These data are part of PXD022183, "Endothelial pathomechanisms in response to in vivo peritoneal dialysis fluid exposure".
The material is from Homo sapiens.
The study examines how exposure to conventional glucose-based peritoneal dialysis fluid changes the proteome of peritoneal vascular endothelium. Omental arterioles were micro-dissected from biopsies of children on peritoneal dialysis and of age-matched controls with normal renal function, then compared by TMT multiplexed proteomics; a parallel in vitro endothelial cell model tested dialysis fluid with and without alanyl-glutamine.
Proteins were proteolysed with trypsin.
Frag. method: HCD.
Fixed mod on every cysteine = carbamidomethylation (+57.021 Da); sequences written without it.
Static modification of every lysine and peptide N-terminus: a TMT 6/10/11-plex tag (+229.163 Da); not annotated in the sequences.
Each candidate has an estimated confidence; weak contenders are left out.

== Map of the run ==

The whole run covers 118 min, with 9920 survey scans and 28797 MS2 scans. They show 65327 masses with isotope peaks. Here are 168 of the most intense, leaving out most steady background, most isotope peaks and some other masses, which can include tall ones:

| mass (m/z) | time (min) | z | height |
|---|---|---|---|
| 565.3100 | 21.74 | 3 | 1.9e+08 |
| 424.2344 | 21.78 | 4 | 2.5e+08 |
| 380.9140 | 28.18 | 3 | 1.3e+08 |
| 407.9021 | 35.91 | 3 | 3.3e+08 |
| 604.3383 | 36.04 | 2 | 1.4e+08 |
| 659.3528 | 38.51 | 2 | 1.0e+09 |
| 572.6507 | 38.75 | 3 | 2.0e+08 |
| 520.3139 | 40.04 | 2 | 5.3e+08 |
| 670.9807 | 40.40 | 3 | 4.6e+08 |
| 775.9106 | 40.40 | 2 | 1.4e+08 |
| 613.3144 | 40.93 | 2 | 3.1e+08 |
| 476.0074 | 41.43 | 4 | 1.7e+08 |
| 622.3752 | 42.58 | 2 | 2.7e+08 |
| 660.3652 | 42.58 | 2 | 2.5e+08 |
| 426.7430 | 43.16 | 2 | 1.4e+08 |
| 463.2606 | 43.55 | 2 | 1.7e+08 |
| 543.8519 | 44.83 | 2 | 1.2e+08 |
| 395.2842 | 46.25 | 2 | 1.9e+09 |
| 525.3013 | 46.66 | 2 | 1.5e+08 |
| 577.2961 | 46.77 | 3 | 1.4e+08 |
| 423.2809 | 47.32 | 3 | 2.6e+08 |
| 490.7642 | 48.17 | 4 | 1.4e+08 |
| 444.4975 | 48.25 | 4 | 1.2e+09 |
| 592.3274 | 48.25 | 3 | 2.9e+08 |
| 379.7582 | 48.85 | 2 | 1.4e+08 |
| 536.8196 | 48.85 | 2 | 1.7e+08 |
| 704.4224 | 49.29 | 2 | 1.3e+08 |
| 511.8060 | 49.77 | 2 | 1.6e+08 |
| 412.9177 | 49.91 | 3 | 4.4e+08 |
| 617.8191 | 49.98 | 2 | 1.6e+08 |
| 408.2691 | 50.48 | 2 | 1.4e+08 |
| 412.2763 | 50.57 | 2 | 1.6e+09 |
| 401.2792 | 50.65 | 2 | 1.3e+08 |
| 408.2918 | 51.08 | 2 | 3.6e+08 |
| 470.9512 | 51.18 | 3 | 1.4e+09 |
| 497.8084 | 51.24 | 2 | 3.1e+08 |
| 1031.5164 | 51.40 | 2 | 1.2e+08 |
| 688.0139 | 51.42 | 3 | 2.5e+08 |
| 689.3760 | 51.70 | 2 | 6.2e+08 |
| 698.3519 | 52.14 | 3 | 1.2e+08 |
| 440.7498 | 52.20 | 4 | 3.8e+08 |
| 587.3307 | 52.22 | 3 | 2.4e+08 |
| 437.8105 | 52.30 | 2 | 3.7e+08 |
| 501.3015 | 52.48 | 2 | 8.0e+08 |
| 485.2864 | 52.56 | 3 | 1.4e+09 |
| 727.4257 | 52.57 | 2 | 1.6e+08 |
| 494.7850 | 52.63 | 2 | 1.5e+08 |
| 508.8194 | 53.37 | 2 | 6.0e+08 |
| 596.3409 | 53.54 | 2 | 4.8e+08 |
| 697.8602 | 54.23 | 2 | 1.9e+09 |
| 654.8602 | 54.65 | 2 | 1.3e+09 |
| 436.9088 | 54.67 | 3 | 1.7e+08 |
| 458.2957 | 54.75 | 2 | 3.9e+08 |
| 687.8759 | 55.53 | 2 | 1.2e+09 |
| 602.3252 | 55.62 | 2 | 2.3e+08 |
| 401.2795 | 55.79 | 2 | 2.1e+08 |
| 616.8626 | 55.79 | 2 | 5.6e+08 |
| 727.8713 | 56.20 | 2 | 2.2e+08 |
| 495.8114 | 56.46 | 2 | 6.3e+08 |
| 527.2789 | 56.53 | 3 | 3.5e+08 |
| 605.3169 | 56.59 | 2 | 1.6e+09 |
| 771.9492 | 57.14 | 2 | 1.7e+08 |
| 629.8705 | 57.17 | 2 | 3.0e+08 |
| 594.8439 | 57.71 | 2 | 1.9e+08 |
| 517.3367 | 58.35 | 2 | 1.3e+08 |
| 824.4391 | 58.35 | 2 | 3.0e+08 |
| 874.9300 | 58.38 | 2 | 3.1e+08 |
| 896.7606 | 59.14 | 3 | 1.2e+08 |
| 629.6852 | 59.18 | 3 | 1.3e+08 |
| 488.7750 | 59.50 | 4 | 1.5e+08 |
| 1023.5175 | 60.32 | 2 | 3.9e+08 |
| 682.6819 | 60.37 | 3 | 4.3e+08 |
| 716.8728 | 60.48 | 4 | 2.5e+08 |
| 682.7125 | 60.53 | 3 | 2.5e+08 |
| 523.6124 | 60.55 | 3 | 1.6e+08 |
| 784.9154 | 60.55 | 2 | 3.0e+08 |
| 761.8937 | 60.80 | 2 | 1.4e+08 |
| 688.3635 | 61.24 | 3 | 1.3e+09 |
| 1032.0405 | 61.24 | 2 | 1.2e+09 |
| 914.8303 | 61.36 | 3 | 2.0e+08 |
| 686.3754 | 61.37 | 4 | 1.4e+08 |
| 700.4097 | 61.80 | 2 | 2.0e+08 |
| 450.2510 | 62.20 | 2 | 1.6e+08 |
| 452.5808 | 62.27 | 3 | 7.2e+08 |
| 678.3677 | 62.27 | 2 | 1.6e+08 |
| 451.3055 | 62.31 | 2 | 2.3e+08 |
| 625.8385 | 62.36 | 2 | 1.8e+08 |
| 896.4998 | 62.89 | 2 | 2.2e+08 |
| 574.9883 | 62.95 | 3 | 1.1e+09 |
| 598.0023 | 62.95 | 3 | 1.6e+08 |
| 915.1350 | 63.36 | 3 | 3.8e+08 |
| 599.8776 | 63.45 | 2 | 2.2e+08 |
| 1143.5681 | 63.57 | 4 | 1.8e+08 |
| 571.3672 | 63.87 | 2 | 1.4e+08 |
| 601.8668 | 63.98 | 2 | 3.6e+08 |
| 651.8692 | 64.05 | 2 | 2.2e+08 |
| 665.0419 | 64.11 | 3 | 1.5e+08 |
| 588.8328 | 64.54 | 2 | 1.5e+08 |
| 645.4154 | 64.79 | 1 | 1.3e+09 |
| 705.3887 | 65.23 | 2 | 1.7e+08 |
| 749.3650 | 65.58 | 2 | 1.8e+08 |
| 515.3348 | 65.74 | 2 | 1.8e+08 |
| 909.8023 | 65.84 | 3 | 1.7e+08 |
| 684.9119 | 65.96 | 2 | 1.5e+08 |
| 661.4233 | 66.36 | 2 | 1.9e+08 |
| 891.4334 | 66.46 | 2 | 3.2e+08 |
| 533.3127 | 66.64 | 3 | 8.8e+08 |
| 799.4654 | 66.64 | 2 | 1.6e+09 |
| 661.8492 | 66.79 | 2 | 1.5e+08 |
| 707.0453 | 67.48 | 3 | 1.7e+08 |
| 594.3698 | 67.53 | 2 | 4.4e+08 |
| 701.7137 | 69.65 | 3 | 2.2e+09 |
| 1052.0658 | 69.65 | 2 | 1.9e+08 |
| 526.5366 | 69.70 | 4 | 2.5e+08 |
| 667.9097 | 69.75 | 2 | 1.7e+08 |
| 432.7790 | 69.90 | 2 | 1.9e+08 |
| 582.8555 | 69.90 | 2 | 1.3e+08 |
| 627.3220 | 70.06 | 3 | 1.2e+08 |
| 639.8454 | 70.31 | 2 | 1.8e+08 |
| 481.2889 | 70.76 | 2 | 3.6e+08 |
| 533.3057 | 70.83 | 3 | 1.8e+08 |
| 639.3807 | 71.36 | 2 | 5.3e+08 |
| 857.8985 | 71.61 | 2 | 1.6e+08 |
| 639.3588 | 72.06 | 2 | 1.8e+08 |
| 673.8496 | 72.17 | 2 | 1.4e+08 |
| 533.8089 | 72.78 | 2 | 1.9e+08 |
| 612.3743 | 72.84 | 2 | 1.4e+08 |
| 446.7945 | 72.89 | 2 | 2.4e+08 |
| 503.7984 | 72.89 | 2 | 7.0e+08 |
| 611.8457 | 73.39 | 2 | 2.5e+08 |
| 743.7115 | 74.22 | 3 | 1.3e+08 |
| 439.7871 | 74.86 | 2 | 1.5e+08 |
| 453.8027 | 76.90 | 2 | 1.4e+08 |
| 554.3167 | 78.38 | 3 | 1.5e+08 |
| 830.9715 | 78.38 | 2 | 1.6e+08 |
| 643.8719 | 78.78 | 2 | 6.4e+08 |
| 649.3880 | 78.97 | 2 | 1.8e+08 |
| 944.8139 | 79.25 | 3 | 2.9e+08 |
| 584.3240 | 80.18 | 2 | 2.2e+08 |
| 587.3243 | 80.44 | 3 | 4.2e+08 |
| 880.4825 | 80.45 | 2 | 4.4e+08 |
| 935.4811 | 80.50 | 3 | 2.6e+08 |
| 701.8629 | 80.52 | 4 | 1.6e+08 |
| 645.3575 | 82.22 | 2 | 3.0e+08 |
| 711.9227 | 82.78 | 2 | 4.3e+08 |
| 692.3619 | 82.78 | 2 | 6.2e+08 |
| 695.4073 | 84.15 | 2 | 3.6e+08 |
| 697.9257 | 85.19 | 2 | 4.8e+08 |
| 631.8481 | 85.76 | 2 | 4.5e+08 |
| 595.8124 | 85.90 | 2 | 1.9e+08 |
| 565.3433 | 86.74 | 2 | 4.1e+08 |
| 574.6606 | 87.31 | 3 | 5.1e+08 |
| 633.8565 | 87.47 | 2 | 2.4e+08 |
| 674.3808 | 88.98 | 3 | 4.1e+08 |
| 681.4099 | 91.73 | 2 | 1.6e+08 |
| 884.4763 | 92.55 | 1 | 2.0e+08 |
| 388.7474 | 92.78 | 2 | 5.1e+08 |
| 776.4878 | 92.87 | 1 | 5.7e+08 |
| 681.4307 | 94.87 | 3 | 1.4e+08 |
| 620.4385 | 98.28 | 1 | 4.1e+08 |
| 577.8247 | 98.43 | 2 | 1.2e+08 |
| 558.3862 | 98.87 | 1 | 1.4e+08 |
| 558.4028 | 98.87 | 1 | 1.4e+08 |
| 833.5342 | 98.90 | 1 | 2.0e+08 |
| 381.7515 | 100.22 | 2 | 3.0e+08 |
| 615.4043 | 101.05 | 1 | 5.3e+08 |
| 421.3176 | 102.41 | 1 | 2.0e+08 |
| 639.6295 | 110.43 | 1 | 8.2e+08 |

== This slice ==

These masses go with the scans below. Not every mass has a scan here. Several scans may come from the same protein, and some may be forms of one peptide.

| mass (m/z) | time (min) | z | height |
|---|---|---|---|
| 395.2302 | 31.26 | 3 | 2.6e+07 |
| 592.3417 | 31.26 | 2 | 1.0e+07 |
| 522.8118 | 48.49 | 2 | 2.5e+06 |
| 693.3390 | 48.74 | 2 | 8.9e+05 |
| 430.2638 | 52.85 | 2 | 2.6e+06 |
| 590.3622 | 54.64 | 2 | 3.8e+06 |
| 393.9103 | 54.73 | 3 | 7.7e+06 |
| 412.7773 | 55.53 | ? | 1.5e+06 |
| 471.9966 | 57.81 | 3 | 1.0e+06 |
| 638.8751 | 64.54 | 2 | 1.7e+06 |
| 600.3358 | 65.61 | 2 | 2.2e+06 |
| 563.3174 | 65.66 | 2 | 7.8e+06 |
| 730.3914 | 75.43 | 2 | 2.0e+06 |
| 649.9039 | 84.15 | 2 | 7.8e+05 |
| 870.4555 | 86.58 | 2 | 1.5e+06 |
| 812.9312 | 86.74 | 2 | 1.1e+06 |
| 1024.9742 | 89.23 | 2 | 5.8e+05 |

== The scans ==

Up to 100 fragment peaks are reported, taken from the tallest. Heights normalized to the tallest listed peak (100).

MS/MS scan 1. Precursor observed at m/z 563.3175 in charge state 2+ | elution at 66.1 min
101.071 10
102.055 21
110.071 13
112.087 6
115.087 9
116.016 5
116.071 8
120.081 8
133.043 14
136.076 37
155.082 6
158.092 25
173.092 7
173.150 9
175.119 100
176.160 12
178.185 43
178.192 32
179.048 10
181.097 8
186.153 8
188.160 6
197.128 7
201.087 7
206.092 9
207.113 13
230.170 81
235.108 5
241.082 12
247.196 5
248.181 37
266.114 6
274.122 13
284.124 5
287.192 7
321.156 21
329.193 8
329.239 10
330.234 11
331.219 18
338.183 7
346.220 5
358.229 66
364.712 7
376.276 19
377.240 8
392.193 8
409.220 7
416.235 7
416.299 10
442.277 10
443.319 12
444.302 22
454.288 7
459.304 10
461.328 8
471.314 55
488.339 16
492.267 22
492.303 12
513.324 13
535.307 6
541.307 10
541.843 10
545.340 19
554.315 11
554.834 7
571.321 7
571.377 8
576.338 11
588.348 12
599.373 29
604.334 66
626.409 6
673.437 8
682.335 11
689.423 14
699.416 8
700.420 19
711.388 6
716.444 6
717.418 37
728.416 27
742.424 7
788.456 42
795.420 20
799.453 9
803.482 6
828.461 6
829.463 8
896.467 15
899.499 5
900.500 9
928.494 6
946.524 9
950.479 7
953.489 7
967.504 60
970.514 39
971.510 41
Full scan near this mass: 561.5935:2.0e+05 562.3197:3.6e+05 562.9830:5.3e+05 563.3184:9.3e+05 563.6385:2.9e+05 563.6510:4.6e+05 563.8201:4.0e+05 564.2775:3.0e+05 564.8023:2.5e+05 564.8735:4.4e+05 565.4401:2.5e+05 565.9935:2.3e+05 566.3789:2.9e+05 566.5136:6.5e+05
Leading candidate: TICIAYR
Probability correct: 90%
Also possible: none found
Source protein: Plasma membrane calcium-transporting ATPase 4 (ATP2B4, P23634) (or a close relative)
Ions assigned: 175.119 y1; 230.170 tag ion; 604.334 b3; 788.456 b5; 717.418 b4; 136.076 imm Y; 158.092 y1-NH3; 444.302 b2; 321.156 y2-NH3; 795.420 y6; 331.219 b1; 133.043 imm C(cam); 689.423 a4; 576.338 a3; 682.335 y5; 554.315 precursor-H2O++; 392.193 y3-NH3; 409.220 y3; 338.183 y2; 112.087 imm R-NH3

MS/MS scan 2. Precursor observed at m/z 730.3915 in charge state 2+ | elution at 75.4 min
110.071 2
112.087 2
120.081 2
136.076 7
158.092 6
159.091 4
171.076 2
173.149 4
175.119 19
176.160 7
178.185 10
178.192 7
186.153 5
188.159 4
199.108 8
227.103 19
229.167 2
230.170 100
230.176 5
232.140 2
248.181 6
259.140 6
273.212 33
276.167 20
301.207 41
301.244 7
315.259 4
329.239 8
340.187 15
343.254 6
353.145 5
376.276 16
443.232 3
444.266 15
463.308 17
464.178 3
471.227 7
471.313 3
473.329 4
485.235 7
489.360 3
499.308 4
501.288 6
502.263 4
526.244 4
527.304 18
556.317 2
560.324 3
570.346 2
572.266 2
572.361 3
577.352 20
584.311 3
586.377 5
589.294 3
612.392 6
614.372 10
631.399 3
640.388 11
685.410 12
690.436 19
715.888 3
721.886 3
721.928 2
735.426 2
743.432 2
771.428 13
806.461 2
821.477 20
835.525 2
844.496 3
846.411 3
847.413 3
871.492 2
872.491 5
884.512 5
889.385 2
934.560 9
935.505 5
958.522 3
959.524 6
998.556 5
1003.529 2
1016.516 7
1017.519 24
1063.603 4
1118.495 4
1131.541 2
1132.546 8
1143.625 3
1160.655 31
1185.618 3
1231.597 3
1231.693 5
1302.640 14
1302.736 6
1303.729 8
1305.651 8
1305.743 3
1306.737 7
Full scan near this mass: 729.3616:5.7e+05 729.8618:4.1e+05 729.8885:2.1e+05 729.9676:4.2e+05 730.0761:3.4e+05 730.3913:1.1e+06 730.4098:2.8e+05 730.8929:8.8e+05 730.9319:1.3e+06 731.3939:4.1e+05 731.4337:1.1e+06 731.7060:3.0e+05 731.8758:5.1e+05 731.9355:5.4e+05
Leading candidate: VDGIAWSPETR
Probability correct: 99%
Also possible: none found
Source protein: Nucleoporin Nup37 (NUP37, Q8NFH4)
Ions assigned: 230.170 tag ion; 276.167 y2; 175.119 y1; 444.266 b2; 685.410 b5; 614.372 b4; 329.239 b1; 301.244 a1; 485.235 y4-NH3; 1016.516 y9; 501.288 b3; 158.092 y1-NH3; 259.140 y2-NH3; 586.377 a4; 502.263 y4; 159.091 imm W; 958.522 b7; 589.294 y5; 846.411 y7; 112.087 imm R-NH3; 572.266 y5-NH3; 1131.541 y10; 871.492 b6
Probably mixed in: APEIMLNSK (2+, m/z 730.93): 376.276 y1; 463.308 y2; 527.304 b3; 577.352 y3; 640.388 b4; 690.436 y4; 771.428 b5; 821.477 y5; 884.512 b6; 934.560 y6; 998.556 b7; 1063.603 y7; 1160.655 y8

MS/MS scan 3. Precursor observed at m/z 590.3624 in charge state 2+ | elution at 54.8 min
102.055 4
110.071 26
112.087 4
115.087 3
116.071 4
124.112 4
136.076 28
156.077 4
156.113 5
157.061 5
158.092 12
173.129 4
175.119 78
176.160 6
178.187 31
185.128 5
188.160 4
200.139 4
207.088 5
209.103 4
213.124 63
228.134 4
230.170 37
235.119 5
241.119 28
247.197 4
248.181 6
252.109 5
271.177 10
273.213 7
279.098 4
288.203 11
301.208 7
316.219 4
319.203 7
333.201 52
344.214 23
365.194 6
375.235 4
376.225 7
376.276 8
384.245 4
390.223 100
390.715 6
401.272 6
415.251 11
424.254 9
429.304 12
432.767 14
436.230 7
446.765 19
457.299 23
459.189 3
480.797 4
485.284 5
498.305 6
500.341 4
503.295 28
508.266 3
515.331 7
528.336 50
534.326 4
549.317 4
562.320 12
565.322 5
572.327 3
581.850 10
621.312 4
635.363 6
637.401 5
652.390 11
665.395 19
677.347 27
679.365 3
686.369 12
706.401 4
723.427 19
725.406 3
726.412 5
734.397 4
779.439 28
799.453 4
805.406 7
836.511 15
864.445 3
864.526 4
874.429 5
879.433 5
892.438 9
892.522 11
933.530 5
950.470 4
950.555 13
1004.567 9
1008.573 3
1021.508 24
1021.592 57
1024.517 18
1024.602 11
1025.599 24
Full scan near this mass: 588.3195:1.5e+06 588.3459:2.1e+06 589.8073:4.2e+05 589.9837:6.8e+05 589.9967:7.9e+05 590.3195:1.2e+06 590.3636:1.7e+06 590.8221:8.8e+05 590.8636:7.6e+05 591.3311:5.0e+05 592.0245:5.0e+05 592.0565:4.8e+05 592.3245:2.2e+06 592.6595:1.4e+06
Leading candidate: NLAHNILR
Probability correct: 99%
Also possible: none found
Source protein: Prolargin (PRELP, P51888)
Ions assigned: 390.223 b5++; 175.119 y1; 333.201 b4++; 528.336 b3; 230.170 tag ion; 779.439 b5; 110.071 imm H; 457.299 b2; 344.214 b1; 665.395 b4; 446.765 b6++; 723.427 y6; 836.511 y7; 158.092 y1-NH3; 429.304 a2; 652.390 y5; 288.203 y2; 892.522 b6; 271.177 y2-NH3; 581.850 precursor-NH3++; 436.230 LAHN internal; 515.331 y4; 365.194 HNI internal; 498.305 y4-NH3; 635.363 y5-NH3; 252.109 HN internal; 185.128 LA internal; 637.401 a4; 864.526 a6; 316.219 a1; 228.134 NI internal; 706.401 y6-NH3; 209.103 AH internal; 500.341 a3; 112.087 imm R-NH3; 200.139 NI-CO internal

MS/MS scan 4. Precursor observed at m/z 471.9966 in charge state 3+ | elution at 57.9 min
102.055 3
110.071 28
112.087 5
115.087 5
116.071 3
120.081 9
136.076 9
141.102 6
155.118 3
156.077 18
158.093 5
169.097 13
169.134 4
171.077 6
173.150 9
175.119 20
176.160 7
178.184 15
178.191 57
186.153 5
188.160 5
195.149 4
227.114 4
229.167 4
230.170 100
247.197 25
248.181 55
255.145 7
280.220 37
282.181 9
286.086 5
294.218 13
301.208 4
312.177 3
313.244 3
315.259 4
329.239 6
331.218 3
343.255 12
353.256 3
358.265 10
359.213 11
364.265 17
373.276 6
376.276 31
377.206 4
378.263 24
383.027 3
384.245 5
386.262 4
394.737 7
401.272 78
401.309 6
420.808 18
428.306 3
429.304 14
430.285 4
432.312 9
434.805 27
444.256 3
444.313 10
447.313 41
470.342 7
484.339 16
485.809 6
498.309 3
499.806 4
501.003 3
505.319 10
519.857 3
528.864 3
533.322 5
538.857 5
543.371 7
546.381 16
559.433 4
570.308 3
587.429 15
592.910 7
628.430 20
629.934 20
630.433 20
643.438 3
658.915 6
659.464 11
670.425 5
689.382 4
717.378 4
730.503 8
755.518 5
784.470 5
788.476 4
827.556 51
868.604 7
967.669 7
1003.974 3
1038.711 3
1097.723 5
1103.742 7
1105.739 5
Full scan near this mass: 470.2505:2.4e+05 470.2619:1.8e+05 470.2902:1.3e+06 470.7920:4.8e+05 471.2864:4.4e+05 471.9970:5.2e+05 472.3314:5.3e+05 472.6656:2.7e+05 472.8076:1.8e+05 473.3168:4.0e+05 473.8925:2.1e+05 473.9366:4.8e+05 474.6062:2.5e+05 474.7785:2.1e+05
Leading candidate: KPALVAK
Probability correct: 99%
Also possible: none found
Source protein: Elongation factor 1-delta (EEF1D, P29692) (or a close relative)
Ions assigned: 230.170 tag ion; 827.556 y6; 447.313 y2; 376.276 y1; 434.805 b4++; 378.263 b3++; 484.339 b5++; 546.381 y3; 587.429 b1; 429.304 y2-H2O; 294.218 b1++; 659.464 y4; 358.265 y1-H2O; 282.181 PAL internal; 730.503 y5; 967.669 b5; 868.604 b4; 755.518 b3; 430.285 y2-NH3; 559.433 a1; 519.857 b6++; 1038.711 b6

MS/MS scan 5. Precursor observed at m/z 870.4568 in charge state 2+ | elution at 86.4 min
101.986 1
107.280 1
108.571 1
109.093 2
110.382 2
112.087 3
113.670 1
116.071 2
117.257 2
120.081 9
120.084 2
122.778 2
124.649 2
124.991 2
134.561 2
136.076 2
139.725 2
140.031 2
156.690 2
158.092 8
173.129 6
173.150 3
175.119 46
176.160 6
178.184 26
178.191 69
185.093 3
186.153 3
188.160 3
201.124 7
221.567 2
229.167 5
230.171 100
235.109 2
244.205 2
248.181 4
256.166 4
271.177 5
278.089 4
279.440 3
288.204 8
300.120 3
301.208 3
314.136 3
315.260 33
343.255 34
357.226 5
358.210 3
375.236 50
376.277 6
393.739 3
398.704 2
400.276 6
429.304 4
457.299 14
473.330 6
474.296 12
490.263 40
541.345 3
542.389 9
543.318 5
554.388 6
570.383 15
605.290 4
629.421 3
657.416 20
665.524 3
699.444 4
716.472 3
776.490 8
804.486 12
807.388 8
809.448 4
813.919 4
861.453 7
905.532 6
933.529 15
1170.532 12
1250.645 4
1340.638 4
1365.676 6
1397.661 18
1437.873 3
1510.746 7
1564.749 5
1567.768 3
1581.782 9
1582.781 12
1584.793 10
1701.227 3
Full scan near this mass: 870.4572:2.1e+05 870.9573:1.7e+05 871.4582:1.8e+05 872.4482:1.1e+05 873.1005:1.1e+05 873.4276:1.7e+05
Leading candidate: IGGLSFETTDDSLR
Probability correct: 99%
Also possible: none found
Source protein: Heterogeneous nuclear ribonucleoprotein A3 (HNRNPA3, P51991)
Ions assigned: 230.171 tag ion; 375.236 y3; 175.119 y1; 490.263 y4; 343.255 b1; 315.260 a1; 657.416 b5; 1397.661 y13; 933.529 b7; 570.383 b4; 457.299 b3; 1170.532 y10; 804.486 b6; 120.081 imm F; 542.389 a4; 776.490 a6; 288.204 y2; 807.388 y7; 158.092 y1-NH3; 861.453 precursor-H2O++; 201.124 LS internal; 400.276 b2; 1365.676 b11; 173.129 LS-CO internal; 905.532 a7; 271.177 y2-NH3; 357.226 y3-H2O; 605.290 y5; 1340.638 y12; 1250.645 b10; 429.304 a3; 358.210 y3-NH3; 629.421 a5; 112.087 imm R-NH3; 235.109 SF internal

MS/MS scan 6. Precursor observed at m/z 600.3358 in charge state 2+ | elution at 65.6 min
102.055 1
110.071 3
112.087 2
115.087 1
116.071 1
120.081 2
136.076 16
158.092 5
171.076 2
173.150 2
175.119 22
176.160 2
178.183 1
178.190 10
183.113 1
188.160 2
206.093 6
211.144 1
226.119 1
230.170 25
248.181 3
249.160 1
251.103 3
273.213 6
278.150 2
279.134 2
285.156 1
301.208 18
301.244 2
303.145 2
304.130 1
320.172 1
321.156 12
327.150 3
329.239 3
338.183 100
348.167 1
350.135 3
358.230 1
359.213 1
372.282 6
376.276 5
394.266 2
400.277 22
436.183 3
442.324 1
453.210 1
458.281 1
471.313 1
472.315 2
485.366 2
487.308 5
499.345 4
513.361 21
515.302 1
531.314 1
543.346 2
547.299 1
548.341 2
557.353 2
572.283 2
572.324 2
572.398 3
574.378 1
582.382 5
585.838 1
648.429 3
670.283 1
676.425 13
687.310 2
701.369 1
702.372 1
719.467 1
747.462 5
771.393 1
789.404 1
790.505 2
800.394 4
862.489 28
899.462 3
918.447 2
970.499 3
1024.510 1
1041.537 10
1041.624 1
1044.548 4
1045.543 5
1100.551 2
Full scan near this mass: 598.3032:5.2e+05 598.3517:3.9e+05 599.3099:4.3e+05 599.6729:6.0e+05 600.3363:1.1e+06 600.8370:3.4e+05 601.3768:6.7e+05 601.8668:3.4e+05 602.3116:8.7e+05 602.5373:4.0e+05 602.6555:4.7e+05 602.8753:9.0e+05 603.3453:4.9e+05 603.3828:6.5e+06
Leading candidate: AVLYADYR
Probability correct: 99%
Also possible: none found
Source protein: Kin of IRRE-like protein 1 (KIRREL1, Q96J84)
Ions assigned: 338.183 y2; 862.489 b6; 230.170 tag ion; 175.119 y1; 400.277 b2; 513.361 b3; 301.208 b1; 136.076 imm Y; 676.425 b4; 321.156 y2-NH3; 372.282 a2; 273.213 a1; 158.092 y1-NH3; 747.462 b5; 800.394 y6; 648.429 a4; 350.135 YAD internal; 436.183 y3-NH3; 899.462 y7; 485.366 a3; 687.310 y5; 112.087 imm R-NH3; 453.210 y3; 719.467 a5; 670.283 y5-NH3; 320.172 y2-H2O

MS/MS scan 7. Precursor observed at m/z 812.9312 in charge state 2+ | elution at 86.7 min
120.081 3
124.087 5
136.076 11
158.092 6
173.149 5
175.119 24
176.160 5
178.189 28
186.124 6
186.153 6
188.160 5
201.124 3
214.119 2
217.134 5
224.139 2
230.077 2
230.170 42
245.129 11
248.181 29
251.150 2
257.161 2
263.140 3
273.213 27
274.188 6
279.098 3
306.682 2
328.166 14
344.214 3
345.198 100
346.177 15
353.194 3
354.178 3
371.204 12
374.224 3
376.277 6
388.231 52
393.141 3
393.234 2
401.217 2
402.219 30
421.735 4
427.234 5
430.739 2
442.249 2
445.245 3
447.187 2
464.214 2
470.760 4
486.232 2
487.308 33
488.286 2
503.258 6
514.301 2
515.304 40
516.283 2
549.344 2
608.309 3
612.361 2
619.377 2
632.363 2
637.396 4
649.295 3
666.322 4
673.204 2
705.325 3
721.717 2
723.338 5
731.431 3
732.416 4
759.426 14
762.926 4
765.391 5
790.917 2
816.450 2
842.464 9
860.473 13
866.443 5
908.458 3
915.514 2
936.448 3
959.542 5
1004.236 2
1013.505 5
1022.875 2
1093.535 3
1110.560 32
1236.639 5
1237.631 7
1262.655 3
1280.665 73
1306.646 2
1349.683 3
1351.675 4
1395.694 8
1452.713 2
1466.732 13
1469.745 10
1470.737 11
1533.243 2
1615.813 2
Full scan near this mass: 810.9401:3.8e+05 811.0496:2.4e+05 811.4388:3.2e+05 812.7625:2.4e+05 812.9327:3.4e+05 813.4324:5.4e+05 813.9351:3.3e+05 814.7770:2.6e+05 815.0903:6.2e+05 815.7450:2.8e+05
Leading candidate: N(deam)GIPFTVYDNVR
Probability correct: 99%
Also possible: none found
Source protein: Hydroxyacid-oxoacid transhydrogenase, mitochondrial (ADHFE1, Q8IWW8)
Ions assigned: 345.198 b1; 1280.665 y11; 388.231 y3; 230.170 tag ion; 515.304 b3; 487.308 a3; 1110.560 y9; 402.219 b2; 175.119 y1; 346.177 PFT internal; 759.426 b5; 328.166 PFT-H2O internal; 860.473 b6; 371.204 y3-NH3; 136.076 imm Y; 245.129 PF internal; 842.464 b6-H2O; 1237.631 b9; 158.092 y1-NH3; 186.124 NV-CO internal; 274.188 y2; 503.258 y4; 959.542 b7; 765.391 y6; 723.338 PFTVYD internal; 217.134 PF-CO internal; 1013.505 y8; 866.443 y7; 666.322 y5; 1351.675 b10; 263.140 VY internal; 608.309 PFTVY internal; 1093.535 y9-NH3; 1262.655 y11-H2O; 445.245 PFTV internal; 393.141 YDN internal; 731.431 a5; 374.224 a2; 649.295 y5-NH3; 201.124 TV internal; 120.081 imm F; 279.098 YD internal; 486.232 y4-NH3; 230.077 DN internal; 612.361 b4; 257.161 y2-NH3; 214.119 NV internal

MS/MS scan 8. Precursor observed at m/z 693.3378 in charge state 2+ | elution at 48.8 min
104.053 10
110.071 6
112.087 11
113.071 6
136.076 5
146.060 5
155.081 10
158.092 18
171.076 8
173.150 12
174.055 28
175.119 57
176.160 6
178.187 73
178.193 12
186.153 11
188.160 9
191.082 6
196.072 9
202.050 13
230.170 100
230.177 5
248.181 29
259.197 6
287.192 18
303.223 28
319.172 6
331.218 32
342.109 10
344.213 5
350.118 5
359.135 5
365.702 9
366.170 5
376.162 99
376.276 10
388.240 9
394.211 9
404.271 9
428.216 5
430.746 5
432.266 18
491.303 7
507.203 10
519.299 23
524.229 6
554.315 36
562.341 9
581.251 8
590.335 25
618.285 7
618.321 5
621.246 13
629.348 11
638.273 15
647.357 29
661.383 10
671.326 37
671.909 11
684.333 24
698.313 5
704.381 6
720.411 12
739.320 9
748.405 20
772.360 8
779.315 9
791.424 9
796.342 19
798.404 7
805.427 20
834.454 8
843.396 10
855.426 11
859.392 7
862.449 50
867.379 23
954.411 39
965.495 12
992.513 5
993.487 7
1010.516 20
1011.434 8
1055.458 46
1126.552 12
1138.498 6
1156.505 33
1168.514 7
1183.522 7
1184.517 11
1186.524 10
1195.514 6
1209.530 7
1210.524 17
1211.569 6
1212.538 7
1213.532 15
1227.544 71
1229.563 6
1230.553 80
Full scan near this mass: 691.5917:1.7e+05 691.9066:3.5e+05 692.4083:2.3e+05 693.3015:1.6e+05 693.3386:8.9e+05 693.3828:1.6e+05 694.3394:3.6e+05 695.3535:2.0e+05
Leading candidate: TTSAGTGGMW(diox)R
Probability correct: 90%
Also possible: none found
Source protein: Protein transport protein Sec61 subunit beta (SEC61B, P60468)
Ions assigned: 230.170 tag ion; 376.162 y2-NH3; 175.119 y1; 862.449 b8; 1055.458 y10; 954.411 y9; 331.218 b1; 647.357 b5; 303.223 a1; 590.335 b4; 684.333 precursor-H2O++; 867.379 y8; 519.299 b3; 805.427 b7; 748.405 b6; 796.342 y7; 158.092 y1-NH3; 432.266 b2; 638.273 y5; 621.246 y5-NH3; 720.411 a6; 965.495 a9; 112.087 imm R-NH3; 629.348 b5-H2O; 507.203 y3-NH3; 104.053 imm M; 779.315 y7-NH3; 404.271 a2; 562.341 a4; 739.320 y6; 581.251 y4; 834.454 a8; 993.487 b9; 491.303 a3; 1211.569 b10; 524.229 y3; 350.118 MW(diox) internal

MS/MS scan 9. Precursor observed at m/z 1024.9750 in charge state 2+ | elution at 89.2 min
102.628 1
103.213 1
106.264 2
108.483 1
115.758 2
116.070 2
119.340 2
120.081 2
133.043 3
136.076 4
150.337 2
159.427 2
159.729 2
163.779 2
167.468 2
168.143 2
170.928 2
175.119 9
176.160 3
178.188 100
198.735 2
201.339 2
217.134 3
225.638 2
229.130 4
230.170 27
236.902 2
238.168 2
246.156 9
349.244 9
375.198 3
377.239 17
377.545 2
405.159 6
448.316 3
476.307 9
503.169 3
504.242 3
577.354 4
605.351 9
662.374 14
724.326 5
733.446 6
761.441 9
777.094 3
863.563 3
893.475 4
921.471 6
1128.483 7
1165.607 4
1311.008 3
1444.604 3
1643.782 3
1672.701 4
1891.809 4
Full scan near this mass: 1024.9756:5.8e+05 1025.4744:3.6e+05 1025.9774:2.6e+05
Leading candidate: FVEGVCPFCGYEEAR
Probability correct: 99%
Also possible: none found
Source protein: Methionine--tRNA ligase, cytoplasmic (MARS1, P56192)
Ions assigned: 230.170 tag ion; 377.239 b1; 662.374 b4; 476.307 b2; 246.156 y2; 349.244 a1; 605.351 b3; 175.119 y1; 761.441 b5; 1128.483 y9; 405.159 CPF internal; 733.446 a5; 921.471 b6; 724.326 y6; 229.130 y2-NH3; 136.076 imm Y; 1672.701 y14; 893.475 a6; 577.354 a3; 1444.604 y12; 133.043 imm C(cam); 448.316 a2; 375.198 y3; 504.242 y4; 120.081 imm F

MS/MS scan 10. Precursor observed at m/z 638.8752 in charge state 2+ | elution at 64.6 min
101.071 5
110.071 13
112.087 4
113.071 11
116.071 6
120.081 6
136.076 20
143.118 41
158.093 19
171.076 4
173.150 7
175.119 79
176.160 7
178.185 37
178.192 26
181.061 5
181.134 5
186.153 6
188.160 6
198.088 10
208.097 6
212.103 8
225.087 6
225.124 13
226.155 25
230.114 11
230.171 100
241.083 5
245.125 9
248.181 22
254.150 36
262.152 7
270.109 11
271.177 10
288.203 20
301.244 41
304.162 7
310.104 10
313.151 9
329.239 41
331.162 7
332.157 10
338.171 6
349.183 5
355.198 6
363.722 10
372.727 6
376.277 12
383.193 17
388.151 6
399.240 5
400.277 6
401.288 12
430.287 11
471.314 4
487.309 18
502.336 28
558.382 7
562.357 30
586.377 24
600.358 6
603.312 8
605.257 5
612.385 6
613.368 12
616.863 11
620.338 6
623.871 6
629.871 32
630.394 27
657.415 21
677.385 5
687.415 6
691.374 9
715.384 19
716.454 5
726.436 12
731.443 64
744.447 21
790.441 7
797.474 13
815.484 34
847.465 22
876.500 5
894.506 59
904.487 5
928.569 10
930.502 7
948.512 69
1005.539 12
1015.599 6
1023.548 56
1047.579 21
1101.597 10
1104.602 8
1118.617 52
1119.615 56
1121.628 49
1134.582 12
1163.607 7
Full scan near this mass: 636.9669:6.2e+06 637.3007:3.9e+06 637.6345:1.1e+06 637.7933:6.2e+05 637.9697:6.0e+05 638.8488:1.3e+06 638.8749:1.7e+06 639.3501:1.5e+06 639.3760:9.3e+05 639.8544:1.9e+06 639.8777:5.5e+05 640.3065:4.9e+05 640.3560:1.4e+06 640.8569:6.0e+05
Leading candidate: VTGVASALSSR
Probability correct: 99%
Also possible: none found
Source protein: Hemoglobin subunit gamma-2 (HBG2, P69892) (or a close relative)
Ions assigned: 230.171 tag ion; 175.119 y1; 948.512 y10; 301.244 a1; 329.239 b1; 815.484 b7; 629.871 precursor-H2O++; 586.377 b4; 847.465 y9; 744.447 b6; 657.415 b5; 158.093 y1-NH3; 487.309 b3; 797.474 b7-H2O; 726.436 b6-H2O; 430.287 b2; 230.114 ASA internal; 928.569 b8; 332.157 y3-NH3; 691.374 y7; 245.125 y2-NH3; 212.103 ASA-H2O internal; 603.312 y6-NH3; 262.152 y2; 930.502 y10-H2O; 558.382 a4; 790.441 y8; 1015.599 b9; 620.338 y6; 716.454 a6; 349.183 y3; 112.087 imm R-NH3

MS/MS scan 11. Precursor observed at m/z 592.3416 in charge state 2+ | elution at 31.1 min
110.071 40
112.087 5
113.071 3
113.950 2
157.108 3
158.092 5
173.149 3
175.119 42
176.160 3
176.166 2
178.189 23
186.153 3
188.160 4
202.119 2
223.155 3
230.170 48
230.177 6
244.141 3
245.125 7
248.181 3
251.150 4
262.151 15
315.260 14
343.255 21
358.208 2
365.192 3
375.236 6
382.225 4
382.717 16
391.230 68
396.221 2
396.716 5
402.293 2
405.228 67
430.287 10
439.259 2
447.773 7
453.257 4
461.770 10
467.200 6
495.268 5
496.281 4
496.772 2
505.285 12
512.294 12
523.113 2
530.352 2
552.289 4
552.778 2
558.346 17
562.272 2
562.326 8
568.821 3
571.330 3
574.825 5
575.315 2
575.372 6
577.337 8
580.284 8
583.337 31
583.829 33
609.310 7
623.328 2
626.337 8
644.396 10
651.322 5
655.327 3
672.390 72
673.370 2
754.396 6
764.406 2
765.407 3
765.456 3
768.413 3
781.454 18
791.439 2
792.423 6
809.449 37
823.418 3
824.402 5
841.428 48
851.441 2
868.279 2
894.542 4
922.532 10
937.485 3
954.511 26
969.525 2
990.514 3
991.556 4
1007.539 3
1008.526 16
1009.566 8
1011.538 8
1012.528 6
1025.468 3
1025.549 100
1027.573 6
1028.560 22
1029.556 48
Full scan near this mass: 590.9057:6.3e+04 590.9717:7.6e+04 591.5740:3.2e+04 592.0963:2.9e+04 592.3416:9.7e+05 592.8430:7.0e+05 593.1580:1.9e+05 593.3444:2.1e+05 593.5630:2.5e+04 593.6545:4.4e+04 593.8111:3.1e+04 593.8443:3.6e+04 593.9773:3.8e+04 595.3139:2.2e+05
Leading candidate: LSQNHISR
Probability correct: 99%
Also possible: none found
Source protein: Prolargin (PRELP, P51888)
Ions assigned: 672.390 b4; 405.228 b5++; 841.428 y7; 230.170 tag ion; 175.119 y1; 110.071 imm H; 809.449 b5; 583.829 precursor-NH3++; 583.337 precursor-H2O++; 343.255 b1; 781.454 a5; 558.346 b3; 262.151 y2; 315.260 a1; 505.285 b7++; 512.294 y4; 922.532 b6; 430.287 b2; 461.770 b6++; 644.396 a4; 626.337 y5; 1009.566 b7; 609.310 y5-NH3; 245.125 y2-NH3; 375.236 y3; 467.200 SQNH internal; 754.396 y6; 792.423 b5-NH3; 824.402 y7-NH3; 112.087 imm R-NH3; 158.092 y1-NH3; 396.716 b5-NH3++; 495.268 y4-NH3; 894.542 a6; 496.281 b7-H2O++; 251.150 HI internal; 991.556 b7-H2O; 453.257 b6-NH3++; 244.141 y2-H2O; 157.108 y1-H2O; 823.418 y7-H2O; 365.192 NHI internal; 223.155 HI-CO internal; 396.221 b5-H2O++; 496.772 b7-NH3++; 530.352 a3; 791.439 b5-H2O; 358.208 y3-NH3; 402.293 a2

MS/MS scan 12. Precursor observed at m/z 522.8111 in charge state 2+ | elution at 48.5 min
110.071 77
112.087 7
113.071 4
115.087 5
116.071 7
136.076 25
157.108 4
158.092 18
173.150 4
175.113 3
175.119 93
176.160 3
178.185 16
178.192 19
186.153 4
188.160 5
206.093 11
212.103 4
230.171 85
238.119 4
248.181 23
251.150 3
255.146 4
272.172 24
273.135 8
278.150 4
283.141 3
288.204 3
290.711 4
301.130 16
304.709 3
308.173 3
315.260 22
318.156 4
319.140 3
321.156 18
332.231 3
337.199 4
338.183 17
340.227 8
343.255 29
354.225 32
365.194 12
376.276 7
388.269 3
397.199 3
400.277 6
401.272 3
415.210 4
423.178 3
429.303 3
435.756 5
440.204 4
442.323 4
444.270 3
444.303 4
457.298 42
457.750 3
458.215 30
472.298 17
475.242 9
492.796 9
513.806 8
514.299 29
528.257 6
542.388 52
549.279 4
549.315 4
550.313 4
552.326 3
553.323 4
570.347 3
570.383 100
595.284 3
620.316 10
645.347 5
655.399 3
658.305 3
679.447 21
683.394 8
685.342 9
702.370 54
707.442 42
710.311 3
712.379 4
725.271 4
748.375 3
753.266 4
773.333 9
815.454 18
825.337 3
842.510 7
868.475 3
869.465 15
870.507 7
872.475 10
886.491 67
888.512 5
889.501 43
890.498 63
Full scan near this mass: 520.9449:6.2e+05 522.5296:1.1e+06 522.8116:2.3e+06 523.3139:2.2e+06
Leading candidate: IGGIHYR
Probability correct: 98%
Also possible: none found
Source protein: Plasma membrane calcium-transporting ATPase 4 (ATP2B4, P23634)
Ions assigned: 570.383 b4; 175.119 y1; 230.171 tag ion; 110.071 imm H; 702.370 y6; 542.388 a4; 707.442 b5; 457.298 b3; 354.225 b5++; 458.215 y3-NH3; 514.299 precursor-NH3++; 343.255 b1; 136.076 imm Y; 315.260 a1; 679.447 a5; 158.092 y1-NH3; 321.156 y2-NH3; 338.183 y2; 301.130 HY internal; 365.194 GGIH internal; 685.342 y6-NH3; 475.242 y3; 273.135 HY-CO internal; 513.806 precursor-H2O++; 112.087 imm R-NH3; 870.507 b6; 842.510 a6; 400.277 b2; 645.347 y5; 435.756 b6++; 157.108 y1-H2O; 251.150 IH internal; 429.303 a3; 308.173 GIH internal

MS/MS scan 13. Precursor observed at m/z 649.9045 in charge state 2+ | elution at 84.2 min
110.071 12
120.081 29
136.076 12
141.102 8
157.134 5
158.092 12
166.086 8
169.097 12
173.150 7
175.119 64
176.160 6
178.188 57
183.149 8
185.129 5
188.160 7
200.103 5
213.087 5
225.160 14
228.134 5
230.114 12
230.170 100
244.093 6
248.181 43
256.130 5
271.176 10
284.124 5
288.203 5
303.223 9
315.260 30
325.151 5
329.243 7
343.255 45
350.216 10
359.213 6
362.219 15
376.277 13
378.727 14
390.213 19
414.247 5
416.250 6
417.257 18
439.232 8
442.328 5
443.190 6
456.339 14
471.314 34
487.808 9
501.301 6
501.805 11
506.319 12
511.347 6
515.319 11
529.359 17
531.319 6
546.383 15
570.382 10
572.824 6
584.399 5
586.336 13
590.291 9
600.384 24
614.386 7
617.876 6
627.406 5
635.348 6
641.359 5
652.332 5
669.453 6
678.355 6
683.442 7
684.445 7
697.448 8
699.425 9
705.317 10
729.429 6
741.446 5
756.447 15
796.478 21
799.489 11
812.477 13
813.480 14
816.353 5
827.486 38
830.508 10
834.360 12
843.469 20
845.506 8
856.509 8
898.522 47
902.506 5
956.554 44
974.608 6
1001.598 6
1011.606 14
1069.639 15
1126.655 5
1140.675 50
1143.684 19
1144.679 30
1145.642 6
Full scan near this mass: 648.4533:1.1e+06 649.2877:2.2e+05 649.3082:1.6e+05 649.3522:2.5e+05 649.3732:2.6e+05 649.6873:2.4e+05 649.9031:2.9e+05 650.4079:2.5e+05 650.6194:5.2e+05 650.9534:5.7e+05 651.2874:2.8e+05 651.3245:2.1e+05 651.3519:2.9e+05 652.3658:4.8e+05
Leading candidate: IINEGAAILR
Probability correct: 99%
Also possible: none found
Source protein: Serine/threonine-protein phosphatase 2B catalytic subunit beta isoform (PPP3CB, P16298)
Ions assigned: 230.170 tag ion; 175.119 y1; 898.522 b7; 343.255 b1; 956.554 y9; 827.486 b6; 315.260 a1; 600.384 y6; 843.469 y8; 756.447 b5; 1011.606 b8; 456.339 b2; 158.092 y1-NH3; 799.489 a6; 271.176 y2-NH3; 570.382 b3; 699.425 b4; 729.429 y7; 288.203 y2; 200.103 GAA internal

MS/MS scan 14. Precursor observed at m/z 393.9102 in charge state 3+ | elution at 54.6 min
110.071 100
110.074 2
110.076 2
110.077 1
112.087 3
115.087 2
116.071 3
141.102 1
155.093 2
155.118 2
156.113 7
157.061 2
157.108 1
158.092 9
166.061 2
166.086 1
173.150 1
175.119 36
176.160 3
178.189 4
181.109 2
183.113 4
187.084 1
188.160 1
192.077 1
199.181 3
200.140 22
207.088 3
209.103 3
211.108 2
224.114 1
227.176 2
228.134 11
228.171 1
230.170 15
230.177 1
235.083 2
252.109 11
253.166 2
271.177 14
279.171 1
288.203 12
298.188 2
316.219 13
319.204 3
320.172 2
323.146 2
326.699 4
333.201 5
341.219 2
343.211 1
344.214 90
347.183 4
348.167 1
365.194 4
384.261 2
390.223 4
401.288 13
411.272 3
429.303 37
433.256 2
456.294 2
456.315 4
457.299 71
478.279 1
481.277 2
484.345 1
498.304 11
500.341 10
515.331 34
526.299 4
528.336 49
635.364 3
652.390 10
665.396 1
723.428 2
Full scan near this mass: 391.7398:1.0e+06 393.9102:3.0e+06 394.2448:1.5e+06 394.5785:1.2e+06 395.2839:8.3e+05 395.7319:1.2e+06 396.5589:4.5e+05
Same neutral mass as scan 3, in a different charge state and at about the same time. Shared peaks include that scan's b4, b4++, b5++, y1, y2, y4, y5 and y6.
Leading candidate: NLAHNILR
Probability correct: 99%
Also possible: none found
Source protein: Prolargin (PRELP, P51888)
Ions assigned: 110.071 imm H; 344.214 b1; 457.299 b2; 528.336 b3; 429.303 a2; 175.119 y1; 515.331 y4; 200.140 NI-CO internal; 230.170 tag ion; 271.177 y2-NH3; 401.288 y3; 316.219 a1; 288.203 y2; 252.109 HN internal; 498.304 y4-NH3; 228.134 NI internal; 500.341 a3; 652.390 y5; 158.092 y1-NH3; 333.201 b4++; 390.223 b5++; 326.699 y5++; 365.194 HNI internal; 199.181 IL-CO internal; 209.103 AH internal; 112.087 imm R-NH3; 635.364 y5-NH3; 723.428 y6; 227.176 IL internal; 341.219 NIL internal; 384.261 y3-NH3; 323.146 AHN internal; 181.109 AH-CO internal; 665.396 b4; 157.108 y1-H2O; 478.279 HNIL internal; 224.114 HN-CO internal

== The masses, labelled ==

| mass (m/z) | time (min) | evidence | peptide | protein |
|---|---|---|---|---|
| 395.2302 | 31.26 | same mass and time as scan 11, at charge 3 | LSQNHISR | PRELP |
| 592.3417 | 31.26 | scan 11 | LSQNHISR | PRELP |
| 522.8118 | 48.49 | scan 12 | IGGIHYR | ATP2B4 |
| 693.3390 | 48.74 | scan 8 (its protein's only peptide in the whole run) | TTSAGTGGMW(diox)R | SEC61B (rests on one peptide) |
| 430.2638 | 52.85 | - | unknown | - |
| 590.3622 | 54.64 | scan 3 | NLAHNILR | PRELP |
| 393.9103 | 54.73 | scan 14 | NLAHNILR | PRELP |
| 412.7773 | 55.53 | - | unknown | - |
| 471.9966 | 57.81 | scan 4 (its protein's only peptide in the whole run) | KPALVAK | EEF1D (or a close relative) (rests on one peptide) |
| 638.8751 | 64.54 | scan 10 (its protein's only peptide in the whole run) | VTGVASALSSR | HBG2 (or a close relative) (rests on one peptide) |
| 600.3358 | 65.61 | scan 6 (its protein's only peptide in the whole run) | AVLYADYR | KIRREL1 (rests on one peptide) |
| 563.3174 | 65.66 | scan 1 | TICIAYR | ATP2B4 (or a close relative) |
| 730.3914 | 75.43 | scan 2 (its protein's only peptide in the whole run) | VDGIAWSPETR | NUP37 (rests on one peptide) |
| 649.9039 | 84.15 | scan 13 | IINEGAAILR | PPP3CB |
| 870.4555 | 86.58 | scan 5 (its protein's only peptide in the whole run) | IGGLSFETTDDSLR | HNRNPA3 (rests on one peptide) |
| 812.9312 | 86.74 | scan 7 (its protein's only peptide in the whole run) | N(deam)GIPFTVYDNVR | ADHFE1 (rests on one peptide) |
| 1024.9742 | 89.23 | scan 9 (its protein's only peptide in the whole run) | FVEGVCPFCGYEEAR | MARS1 (rests on one peptide) |

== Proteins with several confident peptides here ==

- Scans 1 and 12: 2 peptides of Plasma membrane calcium-transporting ATPase 4 (ATP2B4, P23634). These scans cover residues 482-488 and 637-643 of its 1241 residues. 1 of the peptides could also come from a close relative.
- Scans 3, 11 and 14: 2 peptides of Prolargin (PRELP, P51888). These scans cover residues 178-185 and 227-234 of its 382 residues.